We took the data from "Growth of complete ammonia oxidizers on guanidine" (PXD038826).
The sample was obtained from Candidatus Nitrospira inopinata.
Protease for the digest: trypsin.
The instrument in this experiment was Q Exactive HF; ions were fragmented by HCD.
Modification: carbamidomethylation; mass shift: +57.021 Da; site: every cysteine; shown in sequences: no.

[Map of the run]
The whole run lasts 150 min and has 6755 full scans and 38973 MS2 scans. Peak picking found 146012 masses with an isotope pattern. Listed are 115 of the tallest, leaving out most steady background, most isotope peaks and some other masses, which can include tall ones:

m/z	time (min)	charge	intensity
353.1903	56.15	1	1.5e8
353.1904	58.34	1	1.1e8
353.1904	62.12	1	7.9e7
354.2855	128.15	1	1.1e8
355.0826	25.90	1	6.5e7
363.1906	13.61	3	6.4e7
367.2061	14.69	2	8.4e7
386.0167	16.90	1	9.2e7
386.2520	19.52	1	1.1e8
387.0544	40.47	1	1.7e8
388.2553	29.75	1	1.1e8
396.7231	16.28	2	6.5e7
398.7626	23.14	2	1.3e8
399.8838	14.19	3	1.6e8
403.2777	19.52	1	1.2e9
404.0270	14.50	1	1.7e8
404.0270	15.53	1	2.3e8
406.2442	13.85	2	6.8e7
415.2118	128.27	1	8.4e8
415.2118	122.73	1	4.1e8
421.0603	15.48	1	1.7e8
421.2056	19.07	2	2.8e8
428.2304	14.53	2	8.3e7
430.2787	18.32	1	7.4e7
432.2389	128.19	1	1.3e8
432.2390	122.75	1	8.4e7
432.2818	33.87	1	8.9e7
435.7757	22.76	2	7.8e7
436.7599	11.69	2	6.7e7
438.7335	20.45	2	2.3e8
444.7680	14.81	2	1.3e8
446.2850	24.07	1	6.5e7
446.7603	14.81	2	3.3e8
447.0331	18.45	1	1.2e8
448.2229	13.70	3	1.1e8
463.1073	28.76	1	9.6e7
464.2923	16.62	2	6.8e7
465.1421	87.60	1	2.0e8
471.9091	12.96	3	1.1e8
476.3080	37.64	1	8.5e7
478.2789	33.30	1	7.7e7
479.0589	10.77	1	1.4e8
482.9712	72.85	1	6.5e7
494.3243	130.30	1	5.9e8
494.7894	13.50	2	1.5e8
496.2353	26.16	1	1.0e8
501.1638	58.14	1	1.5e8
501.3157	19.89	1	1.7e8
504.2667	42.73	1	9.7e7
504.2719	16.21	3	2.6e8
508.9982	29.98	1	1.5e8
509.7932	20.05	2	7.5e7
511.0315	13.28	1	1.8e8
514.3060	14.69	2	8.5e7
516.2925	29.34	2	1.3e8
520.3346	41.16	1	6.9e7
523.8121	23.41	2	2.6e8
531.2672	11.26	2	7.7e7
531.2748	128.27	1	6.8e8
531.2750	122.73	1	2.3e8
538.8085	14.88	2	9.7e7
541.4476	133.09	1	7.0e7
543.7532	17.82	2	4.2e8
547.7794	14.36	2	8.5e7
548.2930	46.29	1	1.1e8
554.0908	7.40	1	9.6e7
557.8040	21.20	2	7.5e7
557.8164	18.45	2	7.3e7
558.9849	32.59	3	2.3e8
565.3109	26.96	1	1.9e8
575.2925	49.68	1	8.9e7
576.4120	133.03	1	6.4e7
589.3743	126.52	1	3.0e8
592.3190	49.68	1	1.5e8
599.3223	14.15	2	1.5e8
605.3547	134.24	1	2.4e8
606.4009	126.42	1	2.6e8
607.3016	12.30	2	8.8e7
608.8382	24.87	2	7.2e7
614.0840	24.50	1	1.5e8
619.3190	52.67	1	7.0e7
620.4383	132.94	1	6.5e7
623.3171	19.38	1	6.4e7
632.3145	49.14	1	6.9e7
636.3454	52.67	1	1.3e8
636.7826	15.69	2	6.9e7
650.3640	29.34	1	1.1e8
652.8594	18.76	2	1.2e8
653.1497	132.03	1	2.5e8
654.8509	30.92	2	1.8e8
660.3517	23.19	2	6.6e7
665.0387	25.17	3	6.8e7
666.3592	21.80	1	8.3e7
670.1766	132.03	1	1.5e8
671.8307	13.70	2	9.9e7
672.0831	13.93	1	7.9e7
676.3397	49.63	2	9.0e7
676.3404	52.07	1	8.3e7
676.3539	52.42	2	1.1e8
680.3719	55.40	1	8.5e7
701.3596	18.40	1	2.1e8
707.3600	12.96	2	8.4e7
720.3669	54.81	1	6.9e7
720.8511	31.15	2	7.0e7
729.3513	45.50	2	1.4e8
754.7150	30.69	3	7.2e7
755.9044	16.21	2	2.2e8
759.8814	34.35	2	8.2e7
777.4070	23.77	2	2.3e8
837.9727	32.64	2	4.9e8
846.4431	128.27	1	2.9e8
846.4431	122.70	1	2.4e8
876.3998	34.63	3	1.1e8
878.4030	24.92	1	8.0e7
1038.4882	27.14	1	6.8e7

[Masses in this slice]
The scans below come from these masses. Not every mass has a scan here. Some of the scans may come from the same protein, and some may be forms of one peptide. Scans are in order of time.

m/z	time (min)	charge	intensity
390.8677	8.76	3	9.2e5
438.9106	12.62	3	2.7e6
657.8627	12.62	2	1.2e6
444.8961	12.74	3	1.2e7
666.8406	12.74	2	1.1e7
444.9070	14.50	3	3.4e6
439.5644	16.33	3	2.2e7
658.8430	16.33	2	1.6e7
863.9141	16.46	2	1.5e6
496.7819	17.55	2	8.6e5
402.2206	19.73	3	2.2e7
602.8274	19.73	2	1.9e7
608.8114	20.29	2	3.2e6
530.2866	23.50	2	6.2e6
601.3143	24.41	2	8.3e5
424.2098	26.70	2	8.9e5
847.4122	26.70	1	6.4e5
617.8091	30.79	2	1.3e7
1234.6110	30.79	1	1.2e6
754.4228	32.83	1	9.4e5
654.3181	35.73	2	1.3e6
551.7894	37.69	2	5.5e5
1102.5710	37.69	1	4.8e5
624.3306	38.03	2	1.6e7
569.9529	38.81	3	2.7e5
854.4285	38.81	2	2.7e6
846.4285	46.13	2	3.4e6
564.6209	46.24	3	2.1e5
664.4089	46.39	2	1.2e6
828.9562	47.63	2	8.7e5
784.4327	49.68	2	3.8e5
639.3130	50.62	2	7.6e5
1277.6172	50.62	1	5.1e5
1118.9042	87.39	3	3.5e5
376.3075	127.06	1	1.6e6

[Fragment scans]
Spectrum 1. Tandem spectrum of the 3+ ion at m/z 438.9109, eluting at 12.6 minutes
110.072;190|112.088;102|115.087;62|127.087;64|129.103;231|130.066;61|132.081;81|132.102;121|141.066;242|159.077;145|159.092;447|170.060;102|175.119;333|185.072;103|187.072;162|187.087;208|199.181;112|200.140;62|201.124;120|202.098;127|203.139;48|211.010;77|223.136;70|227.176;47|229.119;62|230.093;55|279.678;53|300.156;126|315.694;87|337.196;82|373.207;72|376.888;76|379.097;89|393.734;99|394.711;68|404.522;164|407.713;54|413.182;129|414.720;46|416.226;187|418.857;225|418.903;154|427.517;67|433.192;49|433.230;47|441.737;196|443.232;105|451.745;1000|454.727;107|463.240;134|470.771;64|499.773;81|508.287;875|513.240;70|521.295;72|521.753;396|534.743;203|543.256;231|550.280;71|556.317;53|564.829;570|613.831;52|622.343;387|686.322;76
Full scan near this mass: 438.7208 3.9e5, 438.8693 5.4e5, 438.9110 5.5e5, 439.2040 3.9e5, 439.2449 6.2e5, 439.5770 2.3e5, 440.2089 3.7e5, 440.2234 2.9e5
First choice: ADLLAKEENRR
Reliability: 99%
Close rivals: none
Source protein: Outer membrane protein OprM (oprM, A0A0S4KS28, Candidatus Nitrospira)
Assigned peaks: 451.745 -> y7^2, 508.287 -> y8^2, 564.829 -> y9^2, 622.343 -> y10^2, 175.119 -> y1, 416.226 -> y6^2, 187.072 -> b2, 159.077 -> a2, 300.156 -> b3, 201.124 -> DL-28 internal, 199.181 -> LL-28 internal, 443.232 -> y7-17^2, 112.088 -> immonium R-17, 499.773 -> y8-17^2, 686.322 -> y5-17, 376.888 -> y9^3, 223.136 -> y3^2, 229.119 -> DL internal, 200.140 -> AK internal, 407.713 -> y6-17^2, 556.317 -> y9-17^2, 613.831 -> y10-17^2, 227.176 -> LL internal, 433.230 -> p-17^3

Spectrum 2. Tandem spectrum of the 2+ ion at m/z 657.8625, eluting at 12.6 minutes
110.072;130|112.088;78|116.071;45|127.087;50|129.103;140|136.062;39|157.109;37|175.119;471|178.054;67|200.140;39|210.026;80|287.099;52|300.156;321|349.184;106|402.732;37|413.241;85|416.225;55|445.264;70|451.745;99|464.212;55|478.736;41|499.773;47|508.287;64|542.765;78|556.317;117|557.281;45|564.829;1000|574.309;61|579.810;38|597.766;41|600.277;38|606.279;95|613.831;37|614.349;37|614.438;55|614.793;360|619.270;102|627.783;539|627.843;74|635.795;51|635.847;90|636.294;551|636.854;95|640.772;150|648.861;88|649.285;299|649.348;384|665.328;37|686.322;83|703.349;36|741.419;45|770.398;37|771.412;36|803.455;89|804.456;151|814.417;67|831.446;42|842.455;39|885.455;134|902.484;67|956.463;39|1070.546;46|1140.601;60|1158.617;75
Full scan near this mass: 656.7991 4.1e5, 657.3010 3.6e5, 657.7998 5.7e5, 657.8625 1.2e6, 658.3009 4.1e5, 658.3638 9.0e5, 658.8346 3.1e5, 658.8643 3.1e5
Same neutral mass as scan 1, in a different charge state and at about the same time. Recurring here: scan 1's b3, y1, y6^2, y7^2, y8^2 and y9^2.
First choice: ADLLAKEENRR
Reliability: 99%
Close rivals: none
Source protein: Outer membrane protein OprM (oprM, A0A0S4KS28, Candidatus Nitrospira)
Assigned peaks: 564.829 -> y9^2, 175.119 -> y1, 649.348 -> p-17^2, 300.156 -> b3, 885.455 -> y7-17, 556.317 -> y9-17^2, 451.745 -> y7^2, 648.861 -> p-18^2, 413.241 -> b4, 686.322 -> y5-17, 112.088 -> immonium R-17, 445.264 -> y3, 902.484 -> y7, 814.417 -> y6-17, 508.287 -> y8^2, 574.309 -> y4, 1140.601 -> b10, 416.225 -> y6^2, 499.773 -> y8-17^2, 557.281 -> y4-17, 741.419 -> b7, 831.446 -> y6, 200.140 -> AK internal, 157.109 -> y1-18, 613.831 -> y10-17^2, 703.349 -> y5

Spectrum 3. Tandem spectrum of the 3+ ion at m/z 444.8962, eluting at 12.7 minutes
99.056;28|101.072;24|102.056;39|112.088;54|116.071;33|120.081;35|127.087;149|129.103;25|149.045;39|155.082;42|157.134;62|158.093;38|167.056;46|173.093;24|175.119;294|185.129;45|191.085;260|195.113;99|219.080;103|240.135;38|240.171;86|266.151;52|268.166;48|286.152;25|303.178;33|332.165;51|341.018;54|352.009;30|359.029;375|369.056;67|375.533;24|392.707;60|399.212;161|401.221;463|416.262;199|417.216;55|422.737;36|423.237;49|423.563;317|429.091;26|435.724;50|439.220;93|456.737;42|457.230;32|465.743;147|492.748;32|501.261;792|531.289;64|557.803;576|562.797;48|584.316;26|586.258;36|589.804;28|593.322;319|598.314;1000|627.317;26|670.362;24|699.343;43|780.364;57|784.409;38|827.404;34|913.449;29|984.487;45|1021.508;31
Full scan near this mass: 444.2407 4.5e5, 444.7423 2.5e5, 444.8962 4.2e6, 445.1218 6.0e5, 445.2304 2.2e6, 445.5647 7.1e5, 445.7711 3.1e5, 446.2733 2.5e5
First choice: M(ox)ALAENRDLQR
Reliability: 99%
Close rivals: none
Source protein: Outer membrane protein OprM (oprM, A0A0S4KS28, Candidatus Nitrospira)
Assigned peaks: 501.261 -> y8^2, 557.803 -> y9^2, 401.221 -> y6^2, 593.322 -> y10^2, 423.563 -> p-64^3, 175.119 -> y1, 191.085 -> a2, 416.262 -> y3, 465.743 -> y7^2, 219.080 -> b2, 439.220 -> p-17^3, 531.289 -> y4, 157.134 -> AL-28 internal, 392.707 -> y6-17^2, 112.088 -> immonium R-17, 266.151 -> y4^2, 332.165 -> b3, 268.166 -> b3-64, 984.487 -> y8-17, 185.129 -> AL internal, 155.082 -> b2-64, 456.737 -> y7-18^2, 102.056 -> immonium E, 784.409 -> y6-17, 158.093 -> y1-17, 303.178 -> y2, 492.748 -> y8-17^2, 457.230 -> y7-17^2, 913.449 -> y7-17, 584.316 -> y10-18^2, 286.152 -> y2-17, 101.072 -> immonium Q, 670.362 -> y5-17

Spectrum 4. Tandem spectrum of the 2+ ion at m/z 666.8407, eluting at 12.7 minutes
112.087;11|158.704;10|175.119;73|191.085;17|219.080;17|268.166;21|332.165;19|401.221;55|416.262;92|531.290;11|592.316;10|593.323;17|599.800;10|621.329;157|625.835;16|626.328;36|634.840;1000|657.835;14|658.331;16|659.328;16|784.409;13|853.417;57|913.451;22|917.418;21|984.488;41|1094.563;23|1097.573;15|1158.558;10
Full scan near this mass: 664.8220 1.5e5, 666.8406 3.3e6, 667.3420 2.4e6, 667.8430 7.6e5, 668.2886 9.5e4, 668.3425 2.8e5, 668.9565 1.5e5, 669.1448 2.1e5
The same neutral mass as scan 3, in a different charge state and at about the same time. The peaks in common include scan 3's b2, b3, y1, y3, y4, y6^2 and y10^2.
First choice: M(ox)ALAENRDLQR
Reliability: 99%
Close rivals: none
Source protein: Outer membrane protein OprM (oprM, A0A0S4KS28, Candidatus Nitrospira)
Assigned peaks: 634.840 -> p-64^2, 416.262 -> y3, 175.119 -> y1, 853.417 -> b8-64, 401.221 -> y6^2, 984.488 -> y8-17, 1094.563 -> b10-64, 913.451 -> y7-17, 268.166 -> b3-64, 917.418 -> b8, 332.165 -> b3, 191.085 -> a2, 593.323 -> y10^2, 219.080 -> b2, 658.331 -> p-17^2, 1097.573 -> y9-17, 657.835 -> p-18^2, 784.409 -> y6-17, 112.087 -> immonium R-17, 531.290 -> y4, 1158.558 -> b10

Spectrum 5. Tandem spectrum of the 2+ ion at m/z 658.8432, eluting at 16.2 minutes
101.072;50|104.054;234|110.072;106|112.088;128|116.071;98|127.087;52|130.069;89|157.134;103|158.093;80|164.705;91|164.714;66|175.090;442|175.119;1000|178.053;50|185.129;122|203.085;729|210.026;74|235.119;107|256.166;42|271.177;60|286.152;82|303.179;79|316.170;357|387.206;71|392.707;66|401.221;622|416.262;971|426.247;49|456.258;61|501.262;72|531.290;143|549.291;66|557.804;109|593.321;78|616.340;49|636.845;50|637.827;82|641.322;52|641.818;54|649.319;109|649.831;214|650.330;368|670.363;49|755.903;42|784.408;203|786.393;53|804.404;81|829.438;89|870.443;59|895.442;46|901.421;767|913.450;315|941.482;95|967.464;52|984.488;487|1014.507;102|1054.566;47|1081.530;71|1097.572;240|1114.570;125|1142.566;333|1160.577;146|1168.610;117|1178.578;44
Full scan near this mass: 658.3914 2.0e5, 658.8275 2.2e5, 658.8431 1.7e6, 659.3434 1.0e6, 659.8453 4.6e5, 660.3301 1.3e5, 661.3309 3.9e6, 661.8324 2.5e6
Against scan 3, this peptide measures about 15.99 Da lighter. The peaks in common include that scan's y1, y2, y3, y4, y6^2, y8^2, y9^2 and y10^2. Shifted by that mass: scan 3's b2 to 203.085, b3 to 316.170.
First choice: MALAENRDLQR
Reliability: 99%
Close rivals: none
Source protein: Outer membrane protein OprM (oprM, A0A0S4KS28, Candidatus Nitrospira)
Assigned peaks: 175.119 -> y1, 416.262 -> y3, 901.421 -> b8, 203.085 -> b2, 401.221 -> y6^2, 984.488 -> y8-17, 175.090 -> a2, 650.330 -> p-17^2, 316.170 -> b3, 1142.566 -> b10, 913.450 -> y7-17, 1097.572 -> y9-17, 104.054 -> immonium M, 649.831 -> p-18^2, 784.408 -> y6-17, 531.290 -> y4, 112.088 -> immonium R-17, 1114.570 -> a10, 185.129 -> AL internal, 1168.610 -> y10-17, 557.804 -> y9^2, 157.134 -> AL-28 internal, 1014.507 -> b9, 286.152 -> y2-17, 158.093 -> y1-17, 303.179 -> y2, 593.321 -> y10^2, 501.262 -> y8^2, 387.206 -> b4, 549.291 -> y9-17^2, 392.707 -> y6-17^2, 786.393 -> b7, 101.072 -> immonium Q, 670.363 -> y5-17, 256.166 -> ALA internal

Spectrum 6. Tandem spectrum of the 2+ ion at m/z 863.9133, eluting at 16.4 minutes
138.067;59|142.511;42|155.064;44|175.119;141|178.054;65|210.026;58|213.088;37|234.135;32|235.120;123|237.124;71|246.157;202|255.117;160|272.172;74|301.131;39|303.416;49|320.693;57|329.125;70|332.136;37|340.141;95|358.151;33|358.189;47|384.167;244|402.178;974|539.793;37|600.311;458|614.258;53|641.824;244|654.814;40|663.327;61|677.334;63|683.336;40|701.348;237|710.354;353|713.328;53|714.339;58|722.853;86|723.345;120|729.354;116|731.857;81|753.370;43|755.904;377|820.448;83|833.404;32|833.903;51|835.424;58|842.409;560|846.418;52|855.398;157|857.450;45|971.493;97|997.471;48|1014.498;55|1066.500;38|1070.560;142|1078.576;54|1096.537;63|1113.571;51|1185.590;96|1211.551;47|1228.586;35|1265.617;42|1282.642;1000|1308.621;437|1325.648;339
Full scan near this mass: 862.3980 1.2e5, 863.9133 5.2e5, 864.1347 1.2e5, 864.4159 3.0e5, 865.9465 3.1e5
First choice: none found

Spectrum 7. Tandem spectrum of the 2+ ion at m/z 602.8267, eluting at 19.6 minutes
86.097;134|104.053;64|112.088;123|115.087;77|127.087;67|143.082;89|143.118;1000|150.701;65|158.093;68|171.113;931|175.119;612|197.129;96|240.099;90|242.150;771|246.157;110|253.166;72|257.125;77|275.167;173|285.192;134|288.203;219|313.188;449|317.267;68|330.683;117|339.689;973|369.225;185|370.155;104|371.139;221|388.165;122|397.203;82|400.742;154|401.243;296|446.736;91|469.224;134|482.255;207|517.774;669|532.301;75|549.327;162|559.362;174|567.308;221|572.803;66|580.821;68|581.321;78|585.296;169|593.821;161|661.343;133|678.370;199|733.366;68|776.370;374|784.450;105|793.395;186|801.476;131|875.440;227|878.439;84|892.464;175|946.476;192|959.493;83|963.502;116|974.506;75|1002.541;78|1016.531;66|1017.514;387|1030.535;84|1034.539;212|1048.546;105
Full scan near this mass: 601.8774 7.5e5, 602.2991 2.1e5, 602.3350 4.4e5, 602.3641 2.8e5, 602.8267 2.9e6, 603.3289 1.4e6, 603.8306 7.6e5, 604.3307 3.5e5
First choice: AVAAVDEFRAR
Reliability: 99%
Close rivals: none
Source protein: Outer membrane protein OprM (oprM, A0A0S4KS28, Candidatus Nitrospira)
Assigned peaks: 143.118 -> a2, 339.689 -> y5^2, 171.113 -> b2, 242.150 -> b3, 517.774 -> y9^2, 175.119 -> y1, 313.188 -> b4, 1017.514 -> y9-17, 776.370 -> y6-17, 875.440 -> y7-17, 567.308 -> y10^2, 1034.539 -> y9, 482.255 -> y8^2, 678.370 -> y5, 946.476 -> y8-17, 793.395 -> y6, 892.464 -> y7, 549.327 -> y4, 593.821 -> p-18^2, 285.192 -> a4, 661.343 -> y5-17, 112.088 -> immonium R-17, 330.683 -> y5-18^2, 963.502 -> y8, 246.157 -> y2, 446.736 -> y7^2, 143.082 -> AA internal, 1030.535 -> b10, 959.493 -> b9, 397.203 -> y6^2, 1002.541 -> a10, 115.087 -> AA-28 internal, 532.301 -> y4-17, 158.093 -> y1-17, 1016.531 -> y9-18

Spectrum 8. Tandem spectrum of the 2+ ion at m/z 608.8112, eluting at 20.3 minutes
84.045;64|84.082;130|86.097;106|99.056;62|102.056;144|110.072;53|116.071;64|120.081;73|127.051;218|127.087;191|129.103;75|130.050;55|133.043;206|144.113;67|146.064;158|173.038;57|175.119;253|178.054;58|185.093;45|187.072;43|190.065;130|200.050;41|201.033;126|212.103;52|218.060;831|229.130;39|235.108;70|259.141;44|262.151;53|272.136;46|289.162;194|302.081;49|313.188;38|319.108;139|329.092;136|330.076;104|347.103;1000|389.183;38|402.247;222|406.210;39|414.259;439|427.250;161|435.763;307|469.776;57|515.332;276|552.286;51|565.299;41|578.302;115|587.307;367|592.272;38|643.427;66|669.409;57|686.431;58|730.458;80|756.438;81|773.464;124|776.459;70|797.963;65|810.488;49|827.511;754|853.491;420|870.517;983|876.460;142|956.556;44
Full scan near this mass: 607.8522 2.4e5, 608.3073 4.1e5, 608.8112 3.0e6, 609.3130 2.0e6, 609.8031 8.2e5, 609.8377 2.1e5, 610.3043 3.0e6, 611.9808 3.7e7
First choice: CGEPSK(carb)LINR
Reliability: 90%
Close rivals: none
Source protein: Lipoprotein (NITINOP_1896, A0A0S4KWS9, Candidatus Nitrospira)
Assigned peaks: 347.103 -> b3, 870.517 -> y7, 218.060 -> b2, 853.491 -> y7-17, 435.763 -> y7^2, 515.332 -> y4, 175.119 -> y1, 402.247 -> y3, 133.043 -> a1, 289.162 -> y2, 427.250 -> y7-17^2, 102.056 -> immonium E, 319.108 -> a3, 329.092 -> b3-18, 190.065 -> a2, 773.464 -> y6, 86.097 -> immonium L/I, 756.438 -> y6-17, 84.045 -> immonium E-18, 686.431 -> y5, 669.409 -> y5-17, 272.136 -> y2-17, 185.093 -> PS internal, 259.141 -> SK(carb) internal, 187.072 -> GE internal, 200.050 -> b2-18

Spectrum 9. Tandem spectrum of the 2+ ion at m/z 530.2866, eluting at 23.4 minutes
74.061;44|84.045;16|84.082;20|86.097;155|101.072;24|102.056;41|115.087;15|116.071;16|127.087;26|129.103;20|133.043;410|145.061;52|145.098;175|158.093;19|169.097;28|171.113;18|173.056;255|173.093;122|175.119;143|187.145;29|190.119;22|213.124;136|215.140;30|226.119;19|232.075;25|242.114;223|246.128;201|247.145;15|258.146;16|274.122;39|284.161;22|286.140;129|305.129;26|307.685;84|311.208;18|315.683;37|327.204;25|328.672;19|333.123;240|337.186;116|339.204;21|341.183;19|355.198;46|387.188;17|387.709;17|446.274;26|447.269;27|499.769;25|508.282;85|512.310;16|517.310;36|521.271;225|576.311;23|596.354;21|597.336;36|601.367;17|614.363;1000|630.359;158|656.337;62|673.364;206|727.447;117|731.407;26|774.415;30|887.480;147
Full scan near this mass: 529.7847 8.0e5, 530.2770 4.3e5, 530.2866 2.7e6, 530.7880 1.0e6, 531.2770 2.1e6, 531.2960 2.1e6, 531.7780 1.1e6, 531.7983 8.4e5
First choice: TACIPAGLTR
Reliability: 99%
Close rivals: none
Source protein: Lipoprotein (NITINOP_1896, A0A0S4KWS9, Candidatus Nitrospira)
Assigned peaks: 614.363 -> y6, 133.043 -> immonium C(cam), 333.123 -> b3, 246.128 -> CI-28 internal, 145.098 -> a2, 86.097 -> immonium L/I, 887.480 -> y8, 175.119 -> y1, 173.093 -> b2, 727.447 -> y7, 307.685 -> y6^2, 74.061 -> a1, 274.122 -> CI internal, 597.336 -> y6-17, 517.310 -> y5, 215.140 -> LT internal, 187.145 -> LT-28 internal, 169.097 -> PA internal, 305.129 -> a3, 446.274 -> y4, 232.075 -> AC internal, 339.204 -> IPAG internal, 596.354 -> y6-18, 226.119 -> PAG internal, 158.093 -> y1-17, 171.113 -> GL internal

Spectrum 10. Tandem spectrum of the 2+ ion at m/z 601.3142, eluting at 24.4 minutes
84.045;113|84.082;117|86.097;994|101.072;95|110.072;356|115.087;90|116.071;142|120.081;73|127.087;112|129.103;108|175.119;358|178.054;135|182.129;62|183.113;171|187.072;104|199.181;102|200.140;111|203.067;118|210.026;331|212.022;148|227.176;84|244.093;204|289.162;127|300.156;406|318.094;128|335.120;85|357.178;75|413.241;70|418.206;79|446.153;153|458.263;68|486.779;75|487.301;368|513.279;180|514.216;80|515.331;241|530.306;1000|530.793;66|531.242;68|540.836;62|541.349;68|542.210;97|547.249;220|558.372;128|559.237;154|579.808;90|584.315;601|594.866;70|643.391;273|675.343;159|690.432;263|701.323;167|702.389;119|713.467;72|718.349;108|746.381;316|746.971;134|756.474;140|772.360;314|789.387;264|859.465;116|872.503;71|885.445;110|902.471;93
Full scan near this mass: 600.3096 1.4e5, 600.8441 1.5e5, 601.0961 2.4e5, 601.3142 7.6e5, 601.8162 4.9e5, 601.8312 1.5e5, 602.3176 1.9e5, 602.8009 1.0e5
Against scan 2, this peptide measures about 113.10 Da lighter. Shared peaks include that scan's b3, b4 and y1. Shifted by that mass: that scan's y6 to 718.349 (y5 here), y7 to 789.387 (y6 here).
First choice: ADLLAK(carb)EENR
Reliability: 90%
Close rivals: none
Source protein: Outer membrane protein OprM (oprM, A0A0S4KS28, Candidatus Nitrospira)
Assigned peaks: 86.097 -> immonium L/I, 300.156 -> b3, 175.119 -> y1, 772.360 -> y6-17, 789.387 -> y6, 547.249 -> y4, 701.323 -> y5-17, 289.162 -> y2, 84.045 -> immonium E-18, 885.445 -> y7-17, 718.349 -> y5, 187.072 -> b2, 902.471 -> y7, 418.206 -> y3, 413.241 -> b4

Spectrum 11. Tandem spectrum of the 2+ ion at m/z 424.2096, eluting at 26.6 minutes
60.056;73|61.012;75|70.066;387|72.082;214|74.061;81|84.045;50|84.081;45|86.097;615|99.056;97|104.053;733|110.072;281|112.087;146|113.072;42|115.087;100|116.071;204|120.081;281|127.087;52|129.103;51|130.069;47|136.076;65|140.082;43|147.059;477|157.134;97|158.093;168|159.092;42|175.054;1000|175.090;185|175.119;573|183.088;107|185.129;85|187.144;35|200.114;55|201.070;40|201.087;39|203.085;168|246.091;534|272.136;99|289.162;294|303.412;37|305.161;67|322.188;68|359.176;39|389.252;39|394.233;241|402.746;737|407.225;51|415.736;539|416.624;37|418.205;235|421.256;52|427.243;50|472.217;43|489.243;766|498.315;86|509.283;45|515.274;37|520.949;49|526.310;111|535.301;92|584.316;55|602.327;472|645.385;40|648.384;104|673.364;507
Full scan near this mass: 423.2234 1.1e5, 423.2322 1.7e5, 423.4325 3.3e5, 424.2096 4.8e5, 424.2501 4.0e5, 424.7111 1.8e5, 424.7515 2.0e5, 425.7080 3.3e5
First choice: (carb)-MALAENR
Reliability: 90%
Close rivals: none
Source protein: Outer membrane protein OprM (oprM, A0A0S4KS28, Candidatus Nitrospira)
Assigned peaks: 175.054 -> b1, 489.243 -> y4, 104.053 -> immonium M, 86.097 -> immonium L/I, 175.119 -> y1, 246.091 -> b2, 673.364 -> y6, 147.059 -> a1, 602.327 -> y5, 289.162 -> y2, 418.205 -> y3, 158.093 -> y1-17, 112.087 -> immonium R-17, 272.136 -> y2-17, 157.134 -> AL-28 internal, 185.129 -> AL internal, 584.316 -> y5-18, 84.045 -> immonium E-18, 472.217 -> y4-17, 359.176 -> b3, 201.087 -> AE internal

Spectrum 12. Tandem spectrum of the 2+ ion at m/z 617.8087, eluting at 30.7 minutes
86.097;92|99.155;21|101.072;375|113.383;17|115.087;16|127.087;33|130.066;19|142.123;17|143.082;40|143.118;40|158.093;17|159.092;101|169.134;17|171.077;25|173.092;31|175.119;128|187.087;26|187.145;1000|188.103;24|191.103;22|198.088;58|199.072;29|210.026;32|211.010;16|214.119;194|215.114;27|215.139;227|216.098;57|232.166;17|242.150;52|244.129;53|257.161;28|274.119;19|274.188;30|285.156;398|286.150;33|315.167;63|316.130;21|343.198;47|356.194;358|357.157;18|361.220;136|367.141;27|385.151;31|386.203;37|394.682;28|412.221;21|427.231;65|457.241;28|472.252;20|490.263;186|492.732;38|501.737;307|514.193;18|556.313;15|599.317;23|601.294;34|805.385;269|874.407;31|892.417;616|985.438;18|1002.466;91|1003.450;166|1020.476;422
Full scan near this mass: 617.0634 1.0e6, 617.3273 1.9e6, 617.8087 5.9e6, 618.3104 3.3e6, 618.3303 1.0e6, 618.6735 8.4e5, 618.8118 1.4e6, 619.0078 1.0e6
First choice: TLQSWEESVR
Reliability: 99%
Close rivals: none
Source protein: Outer membrane protein OprM (oprM, A0A0S4KS28, Candidatus Nitrospira)
Assigned peaks: 187.145 -> a2, 892.417 -> y7, 1020.476 -> y8, 101.072 -> immonium Q, 501.737 -> y8-18^2, 805.385 -> y6, 215.139 -> b2, 490.263 -> y4, 1003.450 -> y8-17, 361.220 -> y3, 175.119 -> y1, 159.092 -> immonium W, 86.097 -> immonium L/I, 1002.466 -> y8-18, 198.088 -> QS-18 internal, 216.098 -> QS internal, 242.150 -> LQ internal, 343.198 -> b3, 601.294 -> y5-18, 274.188 -> y2, 394.682 -> y6-17^2, 257.161 -> y2-17, 188.103 -> QS-28 internal, 316.130 -> WE internal, 412.221 -> b4-18, 472.252 -> y4-18, 274.119 -> SW internal, 158.093 -> y1-17

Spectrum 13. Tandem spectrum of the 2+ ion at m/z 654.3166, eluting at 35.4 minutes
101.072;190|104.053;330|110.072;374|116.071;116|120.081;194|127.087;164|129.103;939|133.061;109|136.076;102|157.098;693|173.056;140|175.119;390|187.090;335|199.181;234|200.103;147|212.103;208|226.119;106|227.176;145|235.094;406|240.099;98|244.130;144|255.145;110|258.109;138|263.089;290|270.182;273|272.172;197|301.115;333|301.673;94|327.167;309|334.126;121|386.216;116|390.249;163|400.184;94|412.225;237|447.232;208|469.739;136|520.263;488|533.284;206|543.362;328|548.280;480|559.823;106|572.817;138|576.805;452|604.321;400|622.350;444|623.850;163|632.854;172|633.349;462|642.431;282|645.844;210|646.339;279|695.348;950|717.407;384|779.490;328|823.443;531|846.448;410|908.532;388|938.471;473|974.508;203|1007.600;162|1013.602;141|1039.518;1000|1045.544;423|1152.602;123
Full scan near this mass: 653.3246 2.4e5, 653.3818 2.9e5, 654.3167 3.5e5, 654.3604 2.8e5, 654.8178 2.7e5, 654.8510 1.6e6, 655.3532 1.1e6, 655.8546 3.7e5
First choice: MMAQELAFNPR
Reliability: 99%
Close rivals: none
Source protein: Curved DNA-binding protein, DnaJ homologue that functions as a co-chaperone of DnaK (cbpA, A0A0S4KQG2, Candidatus Nitrospira)
Assigned peaks: 1045.544 -> y9, 846.448 -> y7, 235.094 -> a2, 604.321 -> y5, 175.119 -> y1, 717.407 -> y6, 104.053 -> immonium M, 263.089 -> b2, 533.284 -> y4, 974.508 -> y8, 272.172 -> y2, 120.081 -> immonium F, 101.072 -> immonium Q, 334.126 -> b3, 386.216 -> y3, 255.145 -> y2-17

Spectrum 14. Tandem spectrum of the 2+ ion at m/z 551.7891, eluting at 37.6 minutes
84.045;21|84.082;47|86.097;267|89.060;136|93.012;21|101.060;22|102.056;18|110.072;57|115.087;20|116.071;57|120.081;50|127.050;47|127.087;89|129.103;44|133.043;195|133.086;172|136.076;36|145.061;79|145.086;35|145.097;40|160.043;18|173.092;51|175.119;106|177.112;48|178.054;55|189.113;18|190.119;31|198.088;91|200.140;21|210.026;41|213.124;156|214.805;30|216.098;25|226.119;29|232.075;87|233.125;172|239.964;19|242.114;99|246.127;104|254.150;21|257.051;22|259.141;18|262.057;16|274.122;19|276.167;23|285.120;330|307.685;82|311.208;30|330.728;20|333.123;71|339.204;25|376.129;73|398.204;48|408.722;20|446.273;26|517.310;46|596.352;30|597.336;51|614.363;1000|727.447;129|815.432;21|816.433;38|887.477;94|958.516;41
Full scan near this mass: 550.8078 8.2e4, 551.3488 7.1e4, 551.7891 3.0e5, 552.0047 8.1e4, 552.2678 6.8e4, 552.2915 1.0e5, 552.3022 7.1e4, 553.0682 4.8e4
Relative to scan 9, the neutral mass is about 43.00 Da heavier. The peaks in common include scan 9's y1, y4, y5, y6, y6^2, y7 and y8. Shifted by that mass: scan 9's b2 to 216.098, b3 to 376.129.
First choice: (carb)-TACIPAGLTR
Reliability: 90%
Close rivals: none
Source protein: Lipoprotein (NITINOP_1896, A0A0S4KWS9, Candidatus Nitrospira)
Assigned peaks: 614.363 -> y6, 86.097 -> immonium L/I, 133.043 -> immonium C(cam), 727.447 -> y7, 175.119 -> y1, 246.127 -> CI-28 internal, 887.477 -> y8, 198.088 -> b2-18, 232.075 -> AC internal, 307.685 -> y6^2, 145.061 -> b1, 376.129 -> b3, 597.336 -> y6-17, 517.310 -> y5, 958.516 -> y9, 596.352 -> y6-18, 226.119 -> PAG internal, 446.273 -> y4, 216.098 -> b2, 339.204 -> IPAG internal, 276.167 -> y2, 274.122 -> CI internal, 259.141 -> y2-17

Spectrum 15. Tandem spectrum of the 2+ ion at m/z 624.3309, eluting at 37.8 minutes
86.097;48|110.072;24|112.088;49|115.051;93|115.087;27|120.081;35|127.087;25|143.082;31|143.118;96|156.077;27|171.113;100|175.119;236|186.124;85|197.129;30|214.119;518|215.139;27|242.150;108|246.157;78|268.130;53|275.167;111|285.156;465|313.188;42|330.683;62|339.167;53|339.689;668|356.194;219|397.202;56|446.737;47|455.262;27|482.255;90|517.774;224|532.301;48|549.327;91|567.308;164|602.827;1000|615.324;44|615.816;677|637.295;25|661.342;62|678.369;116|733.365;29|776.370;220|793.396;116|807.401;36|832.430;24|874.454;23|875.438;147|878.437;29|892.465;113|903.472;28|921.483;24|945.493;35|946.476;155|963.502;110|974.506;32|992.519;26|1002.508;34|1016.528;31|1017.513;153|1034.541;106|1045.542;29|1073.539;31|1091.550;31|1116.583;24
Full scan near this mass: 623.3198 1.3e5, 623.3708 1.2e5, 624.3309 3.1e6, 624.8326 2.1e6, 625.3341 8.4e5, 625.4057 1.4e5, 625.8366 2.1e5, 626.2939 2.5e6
Relative to scan 7, this peptide measures about 43.01 Da heavier. Shared peaks include that scan's y6^2, y7, y7^2, y8, y8^2, y9, y9^2 and y10^2. Moved by the same mass: that scan's b2 to 214.119, b3 to 285.156, b4 to 356.194, b9 to 1002.508, b10 to 1073.539.
First choice: (carb)-AVAAVDEFRAR
Reliability: 90%
Close rivals: none
Source protein: Outer membrane protein OprM (oprM, A0A0S4KS28, Candidatus Nitrospira)
Assigned peaks: 615.816 -> p-17^2, 339.689 -> y5^2, 214.119 -> b2, 285.156 -> b3, 175.119 -> y1, 517.774 -> y9^2, 776.370 -> y6-17, 356.194 -> b4, 567.308 -> y10^2, 946.476 -> y8-17, 1017.513 -> y9-17, 875.438 -> y7-17, 793.396 -> y6, 678.369 -> y5, 892.465 -> y7, 963.502 -> y8, 242.150 -> VAA internal, 1034.541 -> y9, 171.113 -> VA internal, 143.118 -> VA-28 internal, 115.051 -> b1, 549.327 -> y4, 482.255 -> y8^2, 186.124 -> a2, 246.157 -> y2, 330.683 -> y5-18^2, 661.342 -> y5-17, 397.202 -> y6^2, 112.088 -> immonium R-17, 532.301 -> y4-17, 446.737 -> y7^2, 615.324 -> p-18^2, 945.493 -> y8-18, 120.081 -> immonium F, 1002.508 -> b9, 974.506 -> a9, 143.082 -> AA internal, 1016.528 -> y9-18, 1073.539 -> b10, 1045.542 -> a10, 115.087 -> AA-28 internal, 455.262 -> b5, 1116.583 -> y10-17, 874.454 -> y7-18

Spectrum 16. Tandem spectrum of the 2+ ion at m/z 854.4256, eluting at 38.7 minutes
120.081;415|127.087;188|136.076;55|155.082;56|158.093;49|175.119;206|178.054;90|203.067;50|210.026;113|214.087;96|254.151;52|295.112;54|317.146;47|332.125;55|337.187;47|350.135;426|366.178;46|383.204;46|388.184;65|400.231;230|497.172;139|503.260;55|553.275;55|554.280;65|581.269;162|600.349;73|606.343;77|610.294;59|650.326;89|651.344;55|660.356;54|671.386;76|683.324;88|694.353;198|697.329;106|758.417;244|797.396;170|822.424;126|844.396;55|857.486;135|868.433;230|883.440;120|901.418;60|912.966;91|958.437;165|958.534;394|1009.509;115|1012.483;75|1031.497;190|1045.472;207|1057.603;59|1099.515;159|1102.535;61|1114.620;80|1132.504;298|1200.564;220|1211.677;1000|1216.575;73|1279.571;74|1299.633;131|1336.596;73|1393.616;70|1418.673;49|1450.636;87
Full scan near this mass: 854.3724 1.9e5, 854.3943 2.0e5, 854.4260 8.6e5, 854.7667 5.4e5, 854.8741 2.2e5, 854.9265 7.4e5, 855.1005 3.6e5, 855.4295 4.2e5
First choice: SDFM(ox)PGVTVSASLPAGR
Reliability: 99%
Close rivals: none
Source protein: Outer membrane protein OprM (oprM, A0A0S4KS28, Candidatus Nitrospira)
Assigned peaks: 1211.677 -> y13, 350.135 -> b3, 120.081 -> immonium F, 958.534 -> y10, 758.417 -> y8, 400.231 -> y4, 175.119 -> y1, 127.087 -> PG-28 internal, 497.172 -> b4, 857.486 -> y9, 822.424 -> p-64^2, 1114.620 -> y12, 606.343 -> y13^2, 671.386 -> y7, 600.349 -> y6, 1057.603 -> y11, 155.082 -> PG internal, 332.125 -> b3-18, 295.112 -> FM(ox) internal, 254.151 -> PGV internal, 203.067 -> b2, 158.093 -> y1-17, 383.204 -> y4-17

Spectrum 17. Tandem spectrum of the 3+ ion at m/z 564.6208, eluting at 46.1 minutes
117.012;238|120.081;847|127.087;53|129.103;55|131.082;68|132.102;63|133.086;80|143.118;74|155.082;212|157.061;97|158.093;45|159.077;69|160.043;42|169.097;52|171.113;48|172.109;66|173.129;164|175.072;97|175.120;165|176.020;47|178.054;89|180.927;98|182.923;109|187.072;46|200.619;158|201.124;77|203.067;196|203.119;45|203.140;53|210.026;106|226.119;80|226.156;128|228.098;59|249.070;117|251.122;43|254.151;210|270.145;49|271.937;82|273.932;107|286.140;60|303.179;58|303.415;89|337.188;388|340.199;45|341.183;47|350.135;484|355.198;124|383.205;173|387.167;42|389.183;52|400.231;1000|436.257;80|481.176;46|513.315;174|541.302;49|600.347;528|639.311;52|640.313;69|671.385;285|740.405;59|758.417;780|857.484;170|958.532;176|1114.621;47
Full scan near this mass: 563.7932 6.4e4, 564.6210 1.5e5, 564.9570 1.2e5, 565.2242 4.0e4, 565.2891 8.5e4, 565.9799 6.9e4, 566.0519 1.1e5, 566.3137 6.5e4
Compared with scan 16, the neutral mass is about 16.00 Da lighter. Recurring here: scan 16's y1, y4, y6, y7, y8, y9, y10 and y12. Moved by the same mass: scan 16's b4 to 481.176.
First choice: SDFMPGVTVSASLPAGR
Reliability: 99%
Close rivals: none
Source protein: Outer membrane protein OprM (oprM, A0A0S4KS28, Candidatus Nitrospira)
Assigned peaks: 400.231 -> y4, 120.081 -> immonium F, 758.417 -> y8, 600.347 -> y6, 350.135 -> b3, 671.385 -> y7, 155.082 -> PG internal, 254.151 -> PGV internal, 203.067 -> b2, 958.532 -> y10, 513.315 -> y5, 383.205 -> y4-17, 857.484 -> y9, 175.120 -> y1, 173.129 -> VT-28 internal, 200.619 -> y4^2, 355.198 -> PGVT internal, 175.072 -> a2, 226.119 -> PAG internal, 201.124 -> VT internal, 159.077 -> SA internal, 131.082 -> SA-28 internal, 740.405 -> y8-18, 303.179 -> y3, 127.087 -> PG-28 internal, 169.097 -> PA internal, 541.302 -> PGVTVS internal, 1114.621 -> y12, 481.176 -> b4, 158.093 -> y1-17

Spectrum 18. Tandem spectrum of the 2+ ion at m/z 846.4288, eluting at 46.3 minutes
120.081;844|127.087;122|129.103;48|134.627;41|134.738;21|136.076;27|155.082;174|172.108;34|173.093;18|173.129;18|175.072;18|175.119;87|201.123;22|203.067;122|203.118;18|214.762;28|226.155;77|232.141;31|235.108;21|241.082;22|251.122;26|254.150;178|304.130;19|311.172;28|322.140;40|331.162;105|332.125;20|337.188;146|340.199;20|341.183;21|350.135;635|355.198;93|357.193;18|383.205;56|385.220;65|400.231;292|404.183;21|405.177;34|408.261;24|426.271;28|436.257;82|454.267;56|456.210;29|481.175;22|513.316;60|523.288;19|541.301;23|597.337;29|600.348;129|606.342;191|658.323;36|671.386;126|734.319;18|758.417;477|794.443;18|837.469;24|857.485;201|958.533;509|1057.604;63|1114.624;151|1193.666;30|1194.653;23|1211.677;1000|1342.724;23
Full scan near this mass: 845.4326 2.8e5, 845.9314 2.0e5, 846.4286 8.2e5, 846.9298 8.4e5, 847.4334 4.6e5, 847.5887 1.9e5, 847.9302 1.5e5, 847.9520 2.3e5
Same neutral mass as scan 17, at another charge and at about the same time. Shared peaks include scan 17's y4, y5, y6, y7, y8, y9, y10 and y12.
First choice: SDFMPGVTVSASLPAGR
Reliability: 99%
Close rivals: none
Source protein: Outer membrane protein OprM (oprM, A0A0S4KS28, Candidatus Nitrospira)
Assigned peaks: 1211.677 -> y13, 120.081 -> immonium F, 350.135 -> b3, 958.533 -> y10, 758.417 -> y8, 400.231 -> y4, 857.485 -> y9, 606.342 -> y13^2, 254.150 -> PGV internal, 155.082 -> PG internal, 1114.624 -> y12, 600.348 -> y6, 671.386 -> y7, 203.067 -> b2, 127.087 -> PG-28 internal, 355.198 -> PGVT internal, 175.119 -> y1, 1057.604 -> y11, 513.316 -> y5, 454.267 -> PGVTV internal, 383.205 -> y4-17, 322.140 -> a3, 232.141 -> y2, 1193.666 -> y13-18, 597.337 -> y13-18^2, 541.301 -> PGVTVS internal, 1194.653 -> y13-17, 1342.724 -> y14, 481.175 -> b4, 201.123 -> VT internal, 332.125 -> b3-18, 175.072 -> a2, 173.129 -> VT-28 internal, 734.319 -> b7

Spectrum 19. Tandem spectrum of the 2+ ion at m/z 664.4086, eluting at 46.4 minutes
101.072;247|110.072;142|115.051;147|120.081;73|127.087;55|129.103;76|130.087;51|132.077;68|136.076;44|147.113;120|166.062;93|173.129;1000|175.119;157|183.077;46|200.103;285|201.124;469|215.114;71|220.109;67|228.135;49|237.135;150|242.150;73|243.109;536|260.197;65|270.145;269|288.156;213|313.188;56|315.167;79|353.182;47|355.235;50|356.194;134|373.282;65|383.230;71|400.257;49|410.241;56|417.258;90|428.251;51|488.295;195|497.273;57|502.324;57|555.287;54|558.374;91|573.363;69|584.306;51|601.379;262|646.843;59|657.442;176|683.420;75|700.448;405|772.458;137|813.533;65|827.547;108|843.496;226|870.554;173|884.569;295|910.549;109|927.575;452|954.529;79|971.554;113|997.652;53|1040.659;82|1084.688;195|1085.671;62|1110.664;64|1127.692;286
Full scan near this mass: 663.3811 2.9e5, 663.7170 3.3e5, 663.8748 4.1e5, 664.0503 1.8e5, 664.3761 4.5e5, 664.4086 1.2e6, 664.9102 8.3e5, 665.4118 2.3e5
First choice: TVSLGGIVLAAK(carb)R
Reliability: 90%
Close rivals: none
Source protein: Putative Outer membrane lipoprotein Slp (Modular protein) (NITINOP_2632, A0A0S4KYZ2, Candidatus Nitrospira)
Assigned peaks: 173.129 -> a2, 201.124 -> b2, 927.575 -> y9, 700.448 -> y6, 1127.692 -> y11, 270.145 -> b3-18, 601.379 -> y5, 288.156 -> b3, 488.295 -> y4, 870.554 -> y8, 175.119 -> y1, 115.051 -> GG internal, 910.549 -> y9-17, 417.258 -> y3, 1040.659 -> y10, 315.167 -> SLGG internal, 683.420 -> y6-17, 383.230 -> b4-18, 813.533 -> y7, 1110.664 -> y11-17, 497.273 -> b6-18, 355.235 -> VLAA internal, 228.135 -> LGG internal

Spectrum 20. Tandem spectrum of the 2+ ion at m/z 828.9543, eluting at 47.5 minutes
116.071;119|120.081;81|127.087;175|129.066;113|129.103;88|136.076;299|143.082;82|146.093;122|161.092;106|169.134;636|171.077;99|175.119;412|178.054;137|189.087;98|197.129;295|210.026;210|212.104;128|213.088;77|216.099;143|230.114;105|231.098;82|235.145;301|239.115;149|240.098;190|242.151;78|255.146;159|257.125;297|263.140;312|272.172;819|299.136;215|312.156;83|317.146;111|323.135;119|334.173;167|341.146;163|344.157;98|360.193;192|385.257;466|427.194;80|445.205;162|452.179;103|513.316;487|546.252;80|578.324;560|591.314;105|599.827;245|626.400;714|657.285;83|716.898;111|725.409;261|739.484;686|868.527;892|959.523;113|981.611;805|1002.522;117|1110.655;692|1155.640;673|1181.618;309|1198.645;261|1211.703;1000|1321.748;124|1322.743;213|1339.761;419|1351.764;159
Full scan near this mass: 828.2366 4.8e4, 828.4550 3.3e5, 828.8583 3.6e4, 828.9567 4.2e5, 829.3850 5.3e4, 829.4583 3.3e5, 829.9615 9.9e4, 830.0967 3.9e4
First choice: TSQQTELEILQLPR isolated at M+1
Reliability: 99%
Close rivals: none
Source protein: Putative Outer membrane lipoprotein Slp (Modular protein) (NITINOP_2632, A0A0S4KYZ2, Candidatus Nitrospira)
Assigned peaks: 1211.703 -> y10, 868.527 -> y7, 272.172 -> y2, 981.611 -> y8, 626.400 -> y5, 1110.655 -> y9, 739.484 -> y6, 513.316 -> y4, 385.257 -> y3, 1339.761 -> y11, 175.119 -> y1, 257.125 -> QQ internal, 725.409 -> y12-18^2, 299.136 -> b3-18, 1322.743 -> y11-17, 445.205 -> b4, 255.146 -> y2-17, 216.099 -> SQ internal, 212.104 -> QT-18 internal, 1321.748 -> y11-18, 317.146 -> b3, 161.092 -> a2, 230.114 -> QT internal, 171.077 -> b2-18, 344.157 -> SQQ internal, 189.087 -> b2, 657.285 -> b6-18, 231.098 -> TE internal, 427.194 -> b4-18, 546.252 -> b5, 242.151 -> LQ internal, 213.088 -> TE-18 internal

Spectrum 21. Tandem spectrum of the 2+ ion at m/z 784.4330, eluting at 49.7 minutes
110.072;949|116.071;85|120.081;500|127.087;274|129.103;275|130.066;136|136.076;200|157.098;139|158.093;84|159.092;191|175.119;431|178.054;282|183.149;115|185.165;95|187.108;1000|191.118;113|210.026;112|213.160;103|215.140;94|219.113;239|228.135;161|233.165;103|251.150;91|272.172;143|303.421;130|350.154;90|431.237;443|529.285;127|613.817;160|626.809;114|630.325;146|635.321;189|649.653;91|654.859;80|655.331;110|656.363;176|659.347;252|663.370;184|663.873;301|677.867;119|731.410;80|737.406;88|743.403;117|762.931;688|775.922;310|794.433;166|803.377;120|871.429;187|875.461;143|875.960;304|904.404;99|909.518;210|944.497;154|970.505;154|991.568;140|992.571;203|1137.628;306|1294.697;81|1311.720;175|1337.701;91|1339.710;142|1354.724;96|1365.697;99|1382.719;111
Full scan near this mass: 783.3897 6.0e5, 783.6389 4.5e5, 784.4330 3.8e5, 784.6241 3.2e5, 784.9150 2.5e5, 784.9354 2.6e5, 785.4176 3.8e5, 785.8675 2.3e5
First choice: (carb)-AITLRVPDLDAQGR
Reliability: 35%
Close rivals: anything else (prob. 65%)
Source protein: Curved DNA-binding protein, DnaJ homologue that functions as a co-chaperone of DnaK (cbpA, A0A0S4KQG2, Candidatus Nitrospira), if the peptide is right
Assigned peaks: 431.237 -> y4, 175.119 -> y1, 775.922 -> p-17^2, 1137.628 -> b10, 659.347 -> y6, 909.518 -> b8, 871.429 -> y8, 228.135 -> b2, 970.505 -> y9, 158.093 -> y1-17

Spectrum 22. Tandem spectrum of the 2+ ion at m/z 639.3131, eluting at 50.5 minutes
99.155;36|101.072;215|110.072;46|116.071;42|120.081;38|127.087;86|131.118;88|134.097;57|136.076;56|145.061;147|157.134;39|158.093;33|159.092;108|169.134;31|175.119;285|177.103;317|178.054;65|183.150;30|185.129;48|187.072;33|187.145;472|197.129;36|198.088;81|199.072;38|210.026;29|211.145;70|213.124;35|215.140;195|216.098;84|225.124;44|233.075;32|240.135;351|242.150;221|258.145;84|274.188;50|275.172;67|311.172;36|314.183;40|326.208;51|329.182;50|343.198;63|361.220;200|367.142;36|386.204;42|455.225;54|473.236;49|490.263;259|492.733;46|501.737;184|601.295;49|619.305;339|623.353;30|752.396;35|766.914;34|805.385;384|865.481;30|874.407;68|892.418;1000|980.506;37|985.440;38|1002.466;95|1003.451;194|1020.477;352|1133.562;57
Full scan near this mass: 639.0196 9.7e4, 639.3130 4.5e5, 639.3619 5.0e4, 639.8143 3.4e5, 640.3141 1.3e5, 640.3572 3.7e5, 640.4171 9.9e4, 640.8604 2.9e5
Relative to scan 12, this peptide measures about 43.01 Da heavier. The peaks in common include scan 12's y1, y2, y3, y4, y6, y7 and y8. Moved by the same mass: that scan's b2 to 258.145, b3 to 386.204.
First choice: (carb)-TLQSWEESVR
Reliability: 90%
Close rivals: none
Source protein: Outer membrane protein OprM (oprM, A0A0S4KS28, Candidatus Nitrospira)
Assigned peaks: 892.418 -> y7, 805.385 -> y6, 1020.477 -> y8, 240.135 -> b2-18, 619.305 -> y5, 175.119 -> y1, 490.263 -> y4, 242.150 -> LQ internal, 101.072 -> immonium Q, 361.220 -> y3, 1003.451 -> y8-17, 501.737 -> y8-18^2, 145.061 -> b1, 159.092 -> immonium W, 1002.466 -> y8-18, 258.145 -> b2, 216.098 -> QS internal, 198.088 -> QS-18 internal, 874.407 -> y7-18, 1133.562 -> y9, 455.225 -> b4-18, 274.188 -> y2, 329.182 -> LQS internal, 601.295 -> y5-18, 473.236 -> b4, 386.204 -> b3, 311.172 -> LQS-18 internal, 158.093 -> y1-17

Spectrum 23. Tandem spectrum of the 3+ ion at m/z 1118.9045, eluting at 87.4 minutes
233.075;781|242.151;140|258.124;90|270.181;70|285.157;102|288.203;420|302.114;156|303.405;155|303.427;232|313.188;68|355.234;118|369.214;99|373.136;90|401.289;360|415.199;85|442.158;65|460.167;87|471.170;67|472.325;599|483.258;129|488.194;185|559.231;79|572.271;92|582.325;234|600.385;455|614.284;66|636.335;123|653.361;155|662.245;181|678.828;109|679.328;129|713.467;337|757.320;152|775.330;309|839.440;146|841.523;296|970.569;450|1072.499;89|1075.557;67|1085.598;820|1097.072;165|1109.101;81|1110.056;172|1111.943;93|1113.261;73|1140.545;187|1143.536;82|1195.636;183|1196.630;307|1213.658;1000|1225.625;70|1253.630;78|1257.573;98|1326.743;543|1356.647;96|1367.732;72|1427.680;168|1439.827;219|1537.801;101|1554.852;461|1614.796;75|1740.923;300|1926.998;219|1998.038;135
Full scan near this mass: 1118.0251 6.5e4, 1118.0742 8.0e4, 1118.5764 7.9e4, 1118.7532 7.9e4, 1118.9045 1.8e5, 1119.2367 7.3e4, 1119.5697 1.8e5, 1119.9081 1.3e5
First choice: MAEGSADLPSLANVAWWDLLQDEQLQALIR isolated at M+1
Reliability: 99%
Close rivals: none
Source protein: Outer membrane protein OprM (oprM, A0A0S4KS28, Candidatus Nitrospira)
Assigned peaks: 1213.658 -> y10, 1085.598 -> y9, 472.325 -> y4, 1326.743 -> y11, 1554.852 -> y13, 600.385 -> y5, 970.569 -> y8, 288.203 -> y2, 401.289 -> y3, 713.467 -> y6, 775.330 -> b8, 1196.630 -> y10-17, 1740.923 -> y14, 841.523 -> y7, 582.325 -> PSLANV internal, 1926.998 -> y15, 1439.827 -> y12, 488.194 -> WWD internal, 1195.636 -> y10-18, 662.245 -> b7, 1427.680 -> b15, 1097.072 -> y18-18^2, 302.114 -> WD internal, 757.320 -> b8-18, 242.151 -> LQ internal, 1998.038 -> y16, 483.258 -> PSLAN internal, 355.234 -> LLQ internal, 285.157 -> ANV internal, 1537.801 -> y13-17, 369.214 -> PSLA internal, 1257.573 -> b13, 1356.647 -> b14, 258.124 -> AW internal, 373.136 -> QDE internal, 1072.499 -> b11, 415.199 -> WDL internal, 1143.536 -> b12, 559.231 -> AWWD internal, 313.188 -> LQA internal

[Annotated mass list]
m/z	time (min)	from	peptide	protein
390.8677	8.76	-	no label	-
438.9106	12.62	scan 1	ADLLAKEENRR	oprM
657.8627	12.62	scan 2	ADLLAKEENRR	oprM
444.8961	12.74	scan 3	M(ox)ALAENRDLQR	oprM
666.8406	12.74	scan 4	M(ox)ALAENRDLQR	oprM
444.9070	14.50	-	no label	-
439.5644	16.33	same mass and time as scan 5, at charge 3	MALAENRDLQR	oprM
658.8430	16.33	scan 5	MALAENRDLQR	oprM
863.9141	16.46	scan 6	no label	-
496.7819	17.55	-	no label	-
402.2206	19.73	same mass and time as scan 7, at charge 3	AVAAVDEFRAR	oprM
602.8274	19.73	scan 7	AVAAVDEFRAR	oprM
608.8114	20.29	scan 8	CGEPSK(carb)LINR	Lipoprotein (A0A0S4KWS9)
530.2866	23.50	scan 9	TACIPAGLTR	Lipoprotein (A0A0S4KWS9)
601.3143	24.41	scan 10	ADLLAK(carb)EENR	oprM
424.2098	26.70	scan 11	(carb)-MALAENR	oprM
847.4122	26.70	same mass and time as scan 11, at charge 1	(carb)-MALAENR	oprM
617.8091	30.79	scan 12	TLQSWEESVR	oprM
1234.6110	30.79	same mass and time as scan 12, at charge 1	TLQSWEESVR	oprM
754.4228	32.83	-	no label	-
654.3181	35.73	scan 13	MMAQELAFNPR	cbpA
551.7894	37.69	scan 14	(carb)-TACIPAGLTR	Lipoprotein (A0A0S4KWS9)
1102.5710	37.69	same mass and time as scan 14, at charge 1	(carb)-TACIPAGLTR	Lipoprotein (A0A0S4KWS9)
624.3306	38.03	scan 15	(carb)-AVAAVDEFRAR	oprM
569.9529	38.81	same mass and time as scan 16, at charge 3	SDFM(ox)PGVTVSASLPAGR	oprM
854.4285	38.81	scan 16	SDFM(ox)PGVTVSASLPAGR	oprM
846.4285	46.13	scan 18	SDFMPGVTVSASLPAGR	oprM
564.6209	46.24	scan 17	SDFMPGVTVSASLPAGR	oprM
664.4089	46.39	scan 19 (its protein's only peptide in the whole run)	TVSLGGIVLAAK(carb)R	Putative Outer membrane lipoprotein Slp (Modular protein) (A0A0S4KYZ2) (rests on one peptide)
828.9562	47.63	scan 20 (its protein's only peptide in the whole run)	TSQQTELEILQLPR isolated at M+1	Putative Outer membrane lipoprotein Slp (Modular protein) (A0A0S4KYZ2) (rests on one peptide)
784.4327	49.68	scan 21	(carb)-AITLRVPDLDAQGR (only a guess)	cbpA, if the peptide is right
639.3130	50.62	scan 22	(carb)-TLQSWEESVR	oprM
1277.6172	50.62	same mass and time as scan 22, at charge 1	(carb)-TLQSWEESVR	oprM
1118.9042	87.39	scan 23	MAEGSADLPSLANVAWWDLLQDEQLQALIR isolated at M+1	oprM
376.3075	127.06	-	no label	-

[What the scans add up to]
- Scans 1, 2, 3, 4, 5, 7, 10, 11, 12, 15, 16, 17, 18, 22 and 23: 8 peptides of Outer membrane protein OprM (oprM, A0A0S4KS28, Candidatus Nitrospira). These scans cover residues 35-86, 92-108, 148-158 and 188-197 of its 472 residues.
- Scans 8, 9 and 14: 2 peptides of Lipoprotein (NITINOP_1896, A0A0S4KWS9, Candidatus Nitrospira). These scans cover residues 82-91 and 98-107 of its 129 residues.
- Scans 19 and 20: 2 peptides of Putative Outer membrane lipoprotein Slp (Modular protein) (NITINOP_2632, A0A0S4KYZ2, Candidatus Nitrospira). These scans cover residues 64-90 of its 227 residues.